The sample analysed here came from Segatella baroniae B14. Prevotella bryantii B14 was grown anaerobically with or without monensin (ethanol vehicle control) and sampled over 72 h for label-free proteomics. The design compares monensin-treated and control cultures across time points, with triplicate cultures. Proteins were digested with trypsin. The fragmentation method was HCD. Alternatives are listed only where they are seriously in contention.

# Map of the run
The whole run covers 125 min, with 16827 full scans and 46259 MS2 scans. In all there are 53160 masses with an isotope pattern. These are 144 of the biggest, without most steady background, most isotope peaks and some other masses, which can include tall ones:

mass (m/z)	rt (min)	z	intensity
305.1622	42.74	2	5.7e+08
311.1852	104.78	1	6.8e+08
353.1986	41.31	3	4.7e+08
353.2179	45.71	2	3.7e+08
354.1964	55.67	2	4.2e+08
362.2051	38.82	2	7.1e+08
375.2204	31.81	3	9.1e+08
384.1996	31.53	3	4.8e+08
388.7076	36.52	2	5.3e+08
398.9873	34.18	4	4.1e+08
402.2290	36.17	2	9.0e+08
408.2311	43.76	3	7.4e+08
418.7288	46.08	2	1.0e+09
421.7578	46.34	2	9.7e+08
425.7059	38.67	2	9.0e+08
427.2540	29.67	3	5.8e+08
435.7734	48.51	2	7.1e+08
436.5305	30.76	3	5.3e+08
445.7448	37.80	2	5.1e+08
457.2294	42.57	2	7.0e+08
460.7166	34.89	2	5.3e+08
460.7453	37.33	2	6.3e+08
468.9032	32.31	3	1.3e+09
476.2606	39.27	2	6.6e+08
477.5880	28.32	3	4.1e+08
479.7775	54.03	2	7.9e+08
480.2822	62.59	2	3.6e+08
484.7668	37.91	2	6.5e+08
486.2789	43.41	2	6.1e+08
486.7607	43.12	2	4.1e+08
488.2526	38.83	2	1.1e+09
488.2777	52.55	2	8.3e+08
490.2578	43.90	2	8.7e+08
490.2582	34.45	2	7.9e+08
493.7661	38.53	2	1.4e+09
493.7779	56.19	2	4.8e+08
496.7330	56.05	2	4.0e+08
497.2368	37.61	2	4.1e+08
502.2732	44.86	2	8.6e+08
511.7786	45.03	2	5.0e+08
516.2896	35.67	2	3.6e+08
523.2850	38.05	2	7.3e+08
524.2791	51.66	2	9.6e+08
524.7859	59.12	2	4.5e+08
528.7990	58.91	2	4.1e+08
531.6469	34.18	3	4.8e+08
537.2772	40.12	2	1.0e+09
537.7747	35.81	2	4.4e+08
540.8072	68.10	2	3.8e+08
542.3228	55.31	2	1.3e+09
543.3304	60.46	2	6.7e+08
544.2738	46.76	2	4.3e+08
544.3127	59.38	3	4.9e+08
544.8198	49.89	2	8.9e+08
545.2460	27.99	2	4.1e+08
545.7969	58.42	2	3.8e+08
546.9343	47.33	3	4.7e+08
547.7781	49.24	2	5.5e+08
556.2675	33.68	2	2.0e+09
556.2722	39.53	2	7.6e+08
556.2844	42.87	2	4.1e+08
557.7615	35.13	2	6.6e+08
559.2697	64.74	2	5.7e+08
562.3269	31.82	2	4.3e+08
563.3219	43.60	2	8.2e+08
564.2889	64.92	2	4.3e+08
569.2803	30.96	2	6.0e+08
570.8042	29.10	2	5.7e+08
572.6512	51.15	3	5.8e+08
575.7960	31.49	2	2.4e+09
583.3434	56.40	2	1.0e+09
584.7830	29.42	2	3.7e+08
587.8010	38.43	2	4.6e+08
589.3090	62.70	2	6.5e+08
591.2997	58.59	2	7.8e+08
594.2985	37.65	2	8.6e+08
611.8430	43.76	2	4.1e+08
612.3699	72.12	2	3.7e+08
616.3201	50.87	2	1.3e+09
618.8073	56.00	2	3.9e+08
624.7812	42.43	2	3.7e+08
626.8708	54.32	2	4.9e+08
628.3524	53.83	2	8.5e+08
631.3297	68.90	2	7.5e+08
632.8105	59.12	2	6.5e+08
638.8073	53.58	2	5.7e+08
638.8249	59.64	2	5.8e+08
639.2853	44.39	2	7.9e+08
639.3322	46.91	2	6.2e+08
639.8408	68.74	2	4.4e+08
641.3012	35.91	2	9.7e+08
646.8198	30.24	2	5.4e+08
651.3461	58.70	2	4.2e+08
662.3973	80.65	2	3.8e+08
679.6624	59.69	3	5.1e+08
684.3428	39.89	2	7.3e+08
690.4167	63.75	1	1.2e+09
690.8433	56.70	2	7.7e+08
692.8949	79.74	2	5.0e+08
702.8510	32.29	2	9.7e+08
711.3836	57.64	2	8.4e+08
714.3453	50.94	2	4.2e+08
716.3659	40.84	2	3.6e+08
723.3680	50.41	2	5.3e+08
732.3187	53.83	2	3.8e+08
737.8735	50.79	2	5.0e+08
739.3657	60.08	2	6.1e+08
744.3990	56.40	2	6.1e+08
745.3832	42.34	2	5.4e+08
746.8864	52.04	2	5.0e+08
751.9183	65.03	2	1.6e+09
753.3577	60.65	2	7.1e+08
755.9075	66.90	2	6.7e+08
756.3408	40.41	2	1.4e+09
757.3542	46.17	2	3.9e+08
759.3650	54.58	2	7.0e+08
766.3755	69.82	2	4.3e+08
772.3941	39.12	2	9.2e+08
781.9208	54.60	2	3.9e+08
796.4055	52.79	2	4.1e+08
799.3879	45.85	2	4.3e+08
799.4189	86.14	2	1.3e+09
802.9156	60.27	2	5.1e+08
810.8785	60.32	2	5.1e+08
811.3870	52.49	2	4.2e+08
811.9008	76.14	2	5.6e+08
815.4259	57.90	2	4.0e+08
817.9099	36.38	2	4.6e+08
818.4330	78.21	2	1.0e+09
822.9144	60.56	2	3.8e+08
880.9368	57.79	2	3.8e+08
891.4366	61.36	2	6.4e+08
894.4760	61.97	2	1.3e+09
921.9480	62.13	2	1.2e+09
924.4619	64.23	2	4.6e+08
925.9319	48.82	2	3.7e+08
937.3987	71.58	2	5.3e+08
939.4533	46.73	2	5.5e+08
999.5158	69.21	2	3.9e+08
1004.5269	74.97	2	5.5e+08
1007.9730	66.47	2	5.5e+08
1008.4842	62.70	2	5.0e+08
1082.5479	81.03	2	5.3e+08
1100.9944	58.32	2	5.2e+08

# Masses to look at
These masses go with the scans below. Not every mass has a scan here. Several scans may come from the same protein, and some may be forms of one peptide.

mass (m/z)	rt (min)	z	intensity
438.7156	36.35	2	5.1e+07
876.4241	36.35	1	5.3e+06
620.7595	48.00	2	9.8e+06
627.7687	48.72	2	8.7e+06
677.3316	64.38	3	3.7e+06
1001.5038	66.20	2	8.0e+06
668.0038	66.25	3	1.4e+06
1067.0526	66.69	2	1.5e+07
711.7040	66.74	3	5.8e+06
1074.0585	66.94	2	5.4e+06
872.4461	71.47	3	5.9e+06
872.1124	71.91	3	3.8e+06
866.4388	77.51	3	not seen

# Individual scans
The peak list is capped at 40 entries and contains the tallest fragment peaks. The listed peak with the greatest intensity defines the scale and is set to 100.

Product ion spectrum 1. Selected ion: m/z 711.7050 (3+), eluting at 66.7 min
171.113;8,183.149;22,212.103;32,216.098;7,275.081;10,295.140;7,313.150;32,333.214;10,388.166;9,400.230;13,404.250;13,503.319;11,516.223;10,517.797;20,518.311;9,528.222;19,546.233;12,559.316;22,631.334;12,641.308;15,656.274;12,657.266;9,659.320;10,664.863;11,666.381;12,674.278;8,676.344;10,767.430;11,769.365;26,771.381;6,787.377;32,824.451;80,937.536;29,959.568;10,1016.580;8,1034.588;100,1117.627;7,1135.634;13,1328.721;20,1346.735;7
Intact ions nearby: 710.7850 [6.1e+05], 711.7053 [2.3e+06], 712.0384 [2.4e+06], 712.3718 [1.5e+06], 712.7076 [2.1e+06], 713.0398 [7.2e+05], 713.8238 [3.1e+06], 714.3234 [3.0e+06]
Best candidate: IGTC(+57.02)GGLQPNTPIGTYVASVK, 99%
Protein: Uridine phosphorylase (udp, D8DYI9, Segatella baroniae)
Peaks accounted for:
ion	m/z
y(10)	1034.588
y(8)	824.451
b(8)	787.377
PN internal	212.103
PNT internal	313.150
y(9)	937.536
b(8)-H2O	769.365
y(11)-H2O 2+	559.316
y(13)-H2O	1328.721
y(10) 2+	517.797
b(6)-H2O	528.222
b(7)-H2O	641.308
y(4)	404.250
y(11)	1135.634
y(6)	666.381
b(6)	546.233
y(13)-H2O 2+	664.863
y(5)	503.319
y(7)	767.430
C(+57.02)GG internal	275.081
y(3)	333.214
b(7)	659.320
C(+57.02)GGL internal	388.166
b(2)	171.113
y(10)-H2O	1016.580
NT internal	216.098
PNT-H2O internal	295.140
y(11)-H2O	1117.627
y(13)	1346.735

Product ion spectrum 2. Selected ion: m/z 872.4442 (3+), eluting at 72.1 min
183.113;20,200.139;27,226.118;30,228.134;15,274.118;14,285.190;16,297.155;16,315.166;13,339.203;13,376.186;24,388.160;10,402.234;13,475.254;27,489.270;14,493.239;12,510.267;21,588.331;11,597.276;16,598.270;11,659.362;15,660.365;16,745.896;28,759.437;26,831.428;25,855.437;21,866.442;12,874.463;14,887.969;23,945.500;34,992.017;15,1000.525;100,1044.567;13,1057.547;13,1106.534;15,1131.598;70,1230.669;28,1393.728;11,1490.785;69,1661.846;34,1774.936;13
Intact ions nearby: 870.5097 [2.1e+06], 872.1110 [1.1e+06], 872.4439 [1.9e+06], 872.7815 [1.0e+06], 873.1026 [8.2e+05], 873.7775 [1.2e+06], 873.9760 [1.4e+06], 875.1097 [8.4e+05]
Best candidate: QVSWNPQIGNPYVSVADKELVDR with an M+1 precursor, 99%
Protein: Uridine phosphorylase (udp, D8DYI9, Segatella baroniae)
Peaks accounted for:
ion	m/z
y(18) 2+	1000.525
y(10)	1131.598
y(13)	1490.785
y(15)	1661.846
y(8)	945.500
PQ internal	226.118
y(13) 2+	745.896
y(11)	1230.669
a(2)	200.139
y(6)	759.437
y(15) 2+	831.428
y(16) 2+	887.969
PQIGN internal	510.267
b(5)-H2O	597.276
b(3)-H2O	297.155
b(10)-H2O	1106.534
y(18)-NH3 2+	992.017
b(2)	228.134
y(7)	874.463
SW internal	274.118
PQI internal	339.203
y(19) 2+	1057.547
b(3)	315.166
y(9)	1044.567
y(16)	1774.936
precursor-NH3 3+	866.442
y(12)	1393.728
SWN internal	388.160

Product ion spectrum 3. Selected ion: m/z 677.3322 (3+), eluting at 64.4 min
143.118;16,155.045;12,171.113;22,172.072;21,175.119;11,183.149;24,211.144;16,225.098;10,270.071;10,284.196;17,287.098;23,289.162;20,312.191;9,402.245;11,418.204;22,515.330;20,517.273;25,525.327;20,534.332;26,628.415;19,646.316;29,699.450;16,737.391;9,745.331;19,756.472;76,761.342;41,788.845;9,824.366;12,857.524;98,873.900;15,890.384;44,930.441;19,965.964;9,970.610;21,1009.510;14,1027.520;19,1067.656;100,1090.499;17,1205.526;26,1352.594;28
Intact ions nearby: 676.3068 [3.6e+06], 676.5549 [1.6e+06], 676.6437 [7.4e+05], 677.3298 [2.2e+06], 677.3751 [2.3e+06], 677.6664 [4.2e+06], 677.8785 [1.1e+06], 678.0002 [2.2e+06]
Best candidate: VALVASHFDSIEDEVENR, 99%
Protein: Uridine phosphorylase (udp, D8DYI9, Segatella baroniae)
Peaks accounted for:
ion	m/z
y(7)	890.384
y(6)	761.342
y(5)	646.316
y(11)	1352.594
y(10)	1205.526
y(4)	517.273
b(2)	171.113
y(3)	418.204
y(2)	289.162
y(12) 2+	745.331
b(10)	1027.520
y(16) 2+	930.441
y(9)	1090.499
b(3)	284.196
a(2)	143.118
y(15) 2+	873.900
b(10)-H2O	1009.510
y(14) 2+	824.366
y(1)	175.119
SH internal	225.098
y(17) 2+	965.964
y(13) 2+	788.845
Probably co-isolated: NGDPLTGAIIQVR, 2+, precursor 677.38. Ions: b(2) 172.072, b(3) 287.098, y(3) 402.245, y(4) 515.330, y(5) 628.415, y(6) 699.450, y(7) 756.472, y(8) 857.524, y(10) 1067.656

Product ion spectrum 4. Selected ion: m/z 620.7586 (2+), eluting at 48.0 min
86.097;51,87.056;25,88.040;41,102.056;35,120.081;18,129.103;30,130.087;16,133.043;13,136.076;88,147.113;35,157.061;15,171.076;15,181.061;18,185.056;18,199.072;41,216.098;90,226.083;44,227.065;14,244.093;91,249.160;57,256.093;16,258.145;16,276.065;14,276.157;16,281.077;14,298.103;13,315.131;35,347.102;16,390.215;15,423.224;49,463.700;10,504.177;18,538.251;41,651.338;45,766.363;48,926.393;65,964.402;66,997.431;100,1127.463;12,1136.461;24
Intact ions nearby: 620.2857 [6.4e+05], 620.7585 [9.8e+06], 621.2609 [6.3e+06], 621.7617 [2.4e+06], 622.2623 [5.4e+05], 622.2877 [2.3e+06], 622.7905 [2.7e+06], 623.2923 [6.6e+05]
Best candidate: NEAC(+57.02)DLDFEK, 99%
Protein: Uridine phosphorylase (udp, D8DYI9, Segatella baroniae)
Peaks accounted for:
ion	m/z
y(8)	997.431
b(2)	244.093
a(2)	216.098
y(7)	926.393
Imm-L/I	86.097
y(3)	423.224
y(6)	766.363
y(5)	651.338
b(2)-H2O	226.083
y(4)	538.251
Imm-D	88.040
Imm-E	102.056
b(3)	315.131
y(1)	147.113
y(1)-H2O	129.103
a(1)	87.056
C(+57.02)DLD internal	504.177
Imm-F	120.081
y(1)-NH3	130.087
y(2)-H2O	258.145
AC(+57.02)D internal	347.102
y(2)	276.157
b(2)-NH3	227.065
C(+57.02)D internal	276.065
Imm-C(cam)	133.043
b(3)-NH3	298.103
y(7) 2+	463.700

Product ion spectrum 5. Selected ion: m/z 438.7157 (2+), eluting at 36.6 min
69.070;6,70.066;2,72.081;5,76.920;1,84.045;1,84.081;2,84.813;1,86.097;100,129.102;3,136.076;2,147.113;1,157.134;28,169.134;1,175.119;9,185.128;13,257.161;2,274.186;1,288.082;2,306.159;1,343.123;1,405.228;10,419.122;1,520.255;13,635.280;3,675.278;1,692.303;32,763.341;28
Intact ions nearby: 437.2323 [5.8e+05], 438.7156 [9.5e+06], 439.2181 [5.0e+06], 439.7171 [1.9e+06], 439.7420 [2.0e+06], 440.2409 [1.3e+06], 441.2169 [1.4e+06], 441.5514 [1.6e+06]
Best candidate: IAGDDMVR, 99%
Protein: Uridine phosphorylase (udp, D8DYI9, Segatella baroniae)
Peaks accounted for:
ion	m/z
Imm-L/I	86.097
y(6)	692.303
y(7)	763.341
a(2)	157.134
y(4)	520.255
b(2)	185.128
y(3)	405.228
y(1)	175.119
Imm-V	72.081
y(5)	635.280
y(2)-NH3	257.161
GDD internal	288.082
y(2)	274.186
GDDM internal	419.122
y(6)-NH3	675.278

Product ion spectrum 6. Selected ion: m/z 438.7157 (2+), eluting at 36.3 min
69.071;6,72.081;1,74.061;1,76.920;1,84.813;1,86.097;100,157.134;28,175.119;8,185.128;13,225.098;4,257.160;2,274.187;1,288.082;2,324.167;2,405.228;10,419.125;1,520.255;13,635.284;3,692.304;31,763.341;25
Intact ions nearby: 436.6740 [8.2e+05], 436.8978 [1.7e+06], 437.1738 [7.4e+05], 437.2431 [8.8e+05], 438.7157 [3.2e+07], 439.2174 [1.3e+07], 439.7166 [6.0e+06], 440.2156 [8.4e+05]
The same precursor as scan 5 and at about the same time. The peaks in common include that scan's b(2), y(1), y(2), y(3), y(4), y(5), y(6) and y(7).
Best candidate: IAGDDMVR, 99%
Protein: Uridine phosphorylase (udp, D8DYI9, Segatella baroniae)
Peaks accounted for:
ion	m/z
Imm-L/I	86.097
y(6)	692.304
a(2)	157.134
y(7)	763.341
b(2)	185.128
y(4)	520.255
y(3)	405.228
y(1)	175.119
y(5)	635.284
y(2)-NH3	257.160
GDD internal	288.082
Imm-V	72.081
y(2)	274.187
GDDM internal	419.125

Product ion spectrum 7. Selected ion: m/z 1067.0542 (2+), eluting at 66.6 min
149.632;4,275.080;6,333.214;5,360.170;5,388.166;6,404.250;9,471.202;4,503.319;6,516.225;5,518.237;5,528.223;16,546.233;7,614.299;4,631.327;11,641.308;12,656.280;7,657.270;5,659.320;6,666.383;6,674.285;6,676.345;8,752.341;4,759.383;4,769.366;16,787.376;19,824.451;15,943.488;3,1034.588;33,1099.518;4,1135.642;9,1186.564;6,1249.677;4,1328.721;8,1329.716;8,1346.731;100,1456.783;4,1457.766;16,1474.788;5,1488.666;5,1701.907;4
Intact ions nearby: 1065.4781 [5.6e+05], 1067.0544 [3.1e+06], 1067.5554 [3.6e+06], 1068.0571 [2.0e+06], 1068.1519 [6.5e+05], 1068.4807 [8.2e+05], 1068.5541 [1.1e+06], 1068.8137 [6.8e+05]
The same neutral mass as scan 1, in a different charge state and at about the same time. The peaks in common include that scan's y(3), y(4), y(5), y(6), y(8), y(10), y(11) and y(13).
Best candidate: IGTC(+57.02)GGLQPNTPIGTYVASVK, 99%
Protein: Uridine phosphorylase (udp, D8DYI9, Segatella baroniae)
Peaks accounted for:
ion	m/z
y(13)	1346.731
y(10)	1034.588
b(8)	787.376
b(8)-H2O	769.366
y(14)-NH3	1457.766
b(6)-H2O	528.223
y(8)	824.451
b(7)-H2O	641.308
a(7)	631.327
y(4)	404.250
y(11)	1135.642
y(13)-NH3	1329.716
y(13)-H2O	1328.721
b(6)	546.233
C(+57.02)GGL internal	388.166
C(+57.02)GG internal	275.080
y(6)	666.383
b(7)	659.320
y(5)	503.319
y(14)	1474.788
a(6)	518.237
y(3)	333.214
y(14)-H2O	1456.783
y(12)	1249.677
b(5)-H2O	471.202
y(17)	1701.907
b(11)	1099.518
a(8)	759.383

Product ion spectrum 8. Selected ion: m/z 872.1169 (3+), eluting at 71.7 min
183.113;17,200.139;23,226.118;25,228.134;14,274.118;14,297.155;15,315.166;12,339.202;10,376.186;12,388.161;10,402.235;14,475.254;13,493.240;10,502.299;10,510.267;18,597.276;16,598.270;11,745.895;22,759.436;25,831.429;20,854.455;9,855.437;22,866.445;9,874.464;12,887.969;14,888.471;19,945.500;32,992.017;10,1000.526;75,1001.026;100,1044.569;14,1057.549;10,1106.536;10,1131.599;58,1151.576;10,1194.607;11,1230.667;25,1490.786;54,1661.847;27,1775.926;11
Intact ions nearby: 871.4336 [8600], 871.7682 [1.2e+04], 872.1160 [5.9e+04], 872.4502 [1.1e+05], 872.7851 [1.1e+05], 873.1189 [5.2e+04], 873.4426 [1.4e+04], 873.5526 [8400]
Best candidate: QVSWNPQIGNPYVSVADKELVDR, 99%
Protein: Uridine phosphorylase (udp, D8DYI9, Segatella baroniae)
Peaks accounted for:
ion	m/z
y(18) 2+ isotope	1001.026
y(18) 2+	1000.526
y(10)	1131.599
y(13)	1490.786
y(8)	945.500
y(15)	1661.847
y(6)	759.436
PQ internal	226.118
y(11)	1230.667
a(2)	200.139
y(13) 2+	745.895
y(15) 2+	831.429
y(16) 2+ isotope	888.471
PQIGN internal	510.267
b(5)-H2O	597.276
b(3)-H2O	297.155
y(16) 2+	887.969
SW internal	274.118
b(2)	228.134
y(9)	1044.569
b(3)	315.166
y(7)	874.464
PQI internal	339.202
b(10)-H2O	1106.536
SWN internal	388.161
y(18)-NH3 2+	992.017
y(4)	502.299
y(19) 2+	1057.549
precursor-NH3 3+	866.445

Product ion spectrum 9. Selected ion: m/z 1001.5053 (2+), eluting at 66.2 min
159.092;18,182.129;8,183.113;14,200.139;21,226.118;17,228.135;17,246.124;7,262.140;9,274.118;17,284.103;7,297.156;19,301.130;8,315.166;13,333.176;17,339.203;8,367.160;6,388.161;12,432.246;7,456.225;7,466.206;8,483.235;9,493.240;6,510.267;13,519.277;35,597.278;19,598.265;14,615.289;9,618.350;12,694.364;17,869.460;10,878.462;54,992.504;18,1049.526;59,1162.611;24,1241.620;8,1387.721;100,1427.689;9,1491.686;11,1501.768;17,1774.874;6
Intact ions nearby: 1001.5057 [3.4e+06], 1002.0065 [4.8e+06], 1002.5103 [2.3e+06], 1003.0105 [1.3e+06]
Compared with scan 8, this peptide measures about 612.33 Da lighter. Recurring here: scan 8's b(2) and b(3). Moved by the same mass: scan 8's y(8) to 333.176 (y(3) here), y(9) to 432.246 (y(4) here), y(10) to 519.277 (y(5) here), y(11) to 618.350 (y(6) here), y(13) to 878.462 (y(8) here).
Best candidate: QVSWNPQIGNPYVSVADK, 99%
Protein: Uridine phosphorylase (udp, D8DYI9, Segatella baroniae)
Peaks accounted for:
ion	m/z
y(13)	1387.721
y(10)	1049.526
y(8)	878.462
y(5)	519.277
y(11)	1162.611
a(2)	200.139
b(5)-H2O	597.278
b(3)-H2O	297.156
y(9)	992.504
Imm-W	159.092
y(14)	1501.768
b(2)	228.135
y(3)	333.176
y(13) 2+	694.364
PQ internal	226.118
SW internal	274.118
b(5)-NH3	598.265
b(3)	315.166
PQIGN internal	510.267
y(6)	618.350
SWN internal	388.161
b(4)-H2O	483.235
b(5)	615.289
y(2)	262.140
PQI internal	339.203
WN internal	301.130
SW-CO internal	246.124
y(4)	432.246
y(16)	1774.874

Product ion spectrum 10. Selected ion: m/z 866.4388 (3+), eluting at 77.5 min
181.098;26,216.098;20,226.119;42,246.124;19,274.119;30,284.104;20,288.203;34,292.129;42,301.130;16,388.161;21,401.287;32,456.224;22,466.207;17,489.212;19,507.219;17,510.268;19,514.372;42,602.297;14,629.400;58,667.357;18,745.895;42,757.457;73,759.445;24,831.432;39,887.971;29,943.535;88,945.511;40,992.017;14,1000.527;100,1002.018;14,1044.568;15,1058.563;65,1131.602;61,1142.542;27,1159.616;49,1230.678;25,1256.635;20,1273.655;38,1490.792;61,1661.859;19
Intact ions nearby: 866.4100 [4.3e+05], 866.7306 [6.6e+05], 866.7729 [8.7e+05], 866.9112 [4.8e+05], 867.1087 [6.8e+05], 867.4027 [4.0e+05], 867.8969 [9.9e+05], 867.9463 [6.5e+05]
Against scan 8, the neutral mass is about 17.03 Da lighter. Shared peaks include scan 8's y(10), y(11), y(13), y(13) 2+, y(15), y(15) 2+, y(16) 2+ and y(18) 2+.
Best candidate: (-17.03)-QVSWNPQIGNPYVSVADKELVDR, 90%
Protein: Uridine phosphorylase (udp, D8DYI9, Segatella baroniae)
Peaks accounted for:
ion	m/z
y(18) 2+	1000.527
y(13)	1490.792
y(10)	1131.602
y(13) 2+	745.895
y(8)	945.511
y(15) 2+	831.432
y(16) 2+	887.971
y(11)	1230.678
y(6)	759.445
SWN internal	388.161
PQIGN internal	510.268
y(15)	1661.859
b(4)-H2O	466.207
y(9)	1044.568
y(18)-NH3 2+	992.017

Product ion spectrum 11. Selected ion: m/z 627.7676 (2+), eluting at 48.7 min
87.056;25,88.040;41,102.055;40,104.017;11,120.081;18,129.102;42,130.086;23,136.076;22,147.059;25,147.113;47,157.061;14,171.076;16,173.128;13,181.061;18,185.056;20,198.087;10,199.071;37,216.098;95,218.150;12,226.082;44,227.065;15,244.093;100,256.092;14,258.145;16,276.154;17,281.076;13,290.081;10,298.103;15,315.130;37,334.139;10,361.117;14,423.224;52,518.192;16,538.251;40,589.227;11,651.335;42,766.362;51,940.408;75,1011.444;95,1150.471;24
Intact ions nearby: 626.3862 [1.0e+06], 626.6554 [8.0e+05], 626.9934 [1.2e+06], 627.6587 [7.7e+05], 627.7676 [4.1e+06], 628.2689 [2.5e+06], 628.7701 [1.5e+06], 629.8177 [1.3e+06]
Compared with scan 4, the neutral mass is about 14.02 Da heavier. The peaks in common include scan 4's b(2), b(3), y(1), y(2), y(3), y(4), y(5) and y(6). Moved by the same mass: scan 4's y(7) to 940.408, y(8) to 1011.444.
Best candidate: NEAC(+71.04)DLDFEK, 90%
Protein: Uridine phosphorylase (udp, D8DYI9, Segatella baroniae)
Peaks accounted for:
ion	m/z
b(2)	244.093
y(8)	1011.444
a(2)	216.098
y(7)	940.408
y(3)	423.224
y(6)	766.362
y(1)	147.113
b(2)-H2O	226.082
y(1)-H2O	129.102
y(5)	651.335
Imm-D	88.040
y(4)	538.251
Imm-E	102.055
b(3)	315.130
a(1)	87.056
y(1)-NH3	130.086
Imm-F	120.081
y(2)	276.154
y(2)-H2O	258.145
C(+71.04)DLD internal	518.192
b(2)-NH3	227.065
b(3)-NH3	298.103
AC(+71.04)D internal	361.117
C(+71.04)D internal	290.081

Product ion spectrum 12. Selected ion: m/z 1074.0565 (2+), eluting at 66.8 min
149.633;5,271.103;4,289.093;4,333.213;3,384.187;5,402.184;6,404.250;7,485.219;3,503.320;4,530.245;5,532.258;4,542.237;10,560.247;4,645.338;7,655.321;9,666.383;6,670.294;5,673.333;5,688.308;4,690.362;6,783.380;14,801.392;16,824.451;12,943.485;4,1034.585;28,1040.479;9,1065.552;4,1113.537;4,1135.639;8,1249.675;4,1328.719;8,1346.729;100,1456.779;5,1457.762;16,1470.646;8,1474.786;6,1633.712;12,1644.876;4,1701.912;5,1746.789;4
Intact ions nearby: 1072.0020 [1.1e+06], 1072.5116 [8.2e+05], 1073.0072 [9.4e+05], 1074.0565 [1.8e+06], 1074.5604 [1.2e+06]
Relative to scan 7, this peptide measures about 14.00 Da heavier. The peaks in common include that scan's y(6), y(8), y(10), y(11), y(12), y(13), y(14) and y(17). Shifted by that mass: that scan's b(6) to 560.247, b(7) to 673.333, b(8) to 801.392, b(11) to 1113.537.
Best candidate: IGTC(+71.04)GGLQPNTPIGTYVASVK, 70%
Protein: Uridine phosphorylase (udp, D8DYI9, Segatella baroniae), if the peptide is right
Peaks accounted for:
ion	m/z
y(13)	1346.729
y(10)	1034.585
y(14)-NH3	1457.762
b(8)	801.392
b(8)-H2O	783.380
y(8)	824.451
b(6)-H2O	542.237
b(7)-H2O	655.321
y(11)	1135.639
y(13)-H2O	1328.719
y(4)	404.250
a(7)	645.338
y(14)	1474.786
y(6)	666.383
b(7)	673.333
y(17)	1701.912
y(14)-H2O	1456.779
y(5)	503.320
b(6)	560.247
y(12)	1249.675
precursor-NH3 2+	1065.552
b(11)	1113.537
a(6)	532.258
b(5)-H2O	485.219
y(3)	333.213

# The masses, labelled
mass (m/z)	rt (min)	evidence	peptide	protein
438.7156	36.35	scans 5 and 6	IAGDDMVR	udp
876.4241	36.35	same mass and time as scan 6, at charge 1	IAGDDMVR	udp
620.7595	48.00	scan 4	NEAC(+57.02)DLDFEK	udp
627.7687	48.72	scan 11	NEAC(+71.04)DLDFEK	udp
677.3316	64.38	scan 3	VALVASHFDSIEDEVENR	udp
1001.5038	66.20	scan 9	QVSWNPQIGNPYVSVADK	udp
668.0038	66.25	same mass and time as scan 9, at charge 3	QVSWNPQIGNPYVSVADK	udp
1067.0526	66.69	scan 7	IGTC(+57.02)GGLQPNTPIGTYVASVK	udp
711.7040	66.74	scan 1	IGTC(+57.02)GGLQPNTPIGTYVASVK	udp
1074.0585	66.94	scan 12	IGTC(+71.04)GGLQPNTPIGTYVASVK (uncertain)	udp, if the peptide is right
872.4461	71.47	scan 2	QVSWNPQIGNPYVSVADKELVDR with an M+1 precursor	udp
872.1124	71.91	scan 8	QVSWNPQIGNPYVSVADKELVDR	udp
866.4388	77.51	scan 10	(-17.03)-QVSWNPQIGNPYVSVADKELVDR	udp

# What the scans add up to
- Scans 1, 2, 3, 4, 5, 6, 7, 8, 9, 10 and 11: 6 peptides of Uridine phosphorylase (udp, D8DYI9, Segatella baroniae). These scans cover residues 41-58, 116-136, 151-160 and 165-195 of its 290 residues. Scan 12 may belong here too.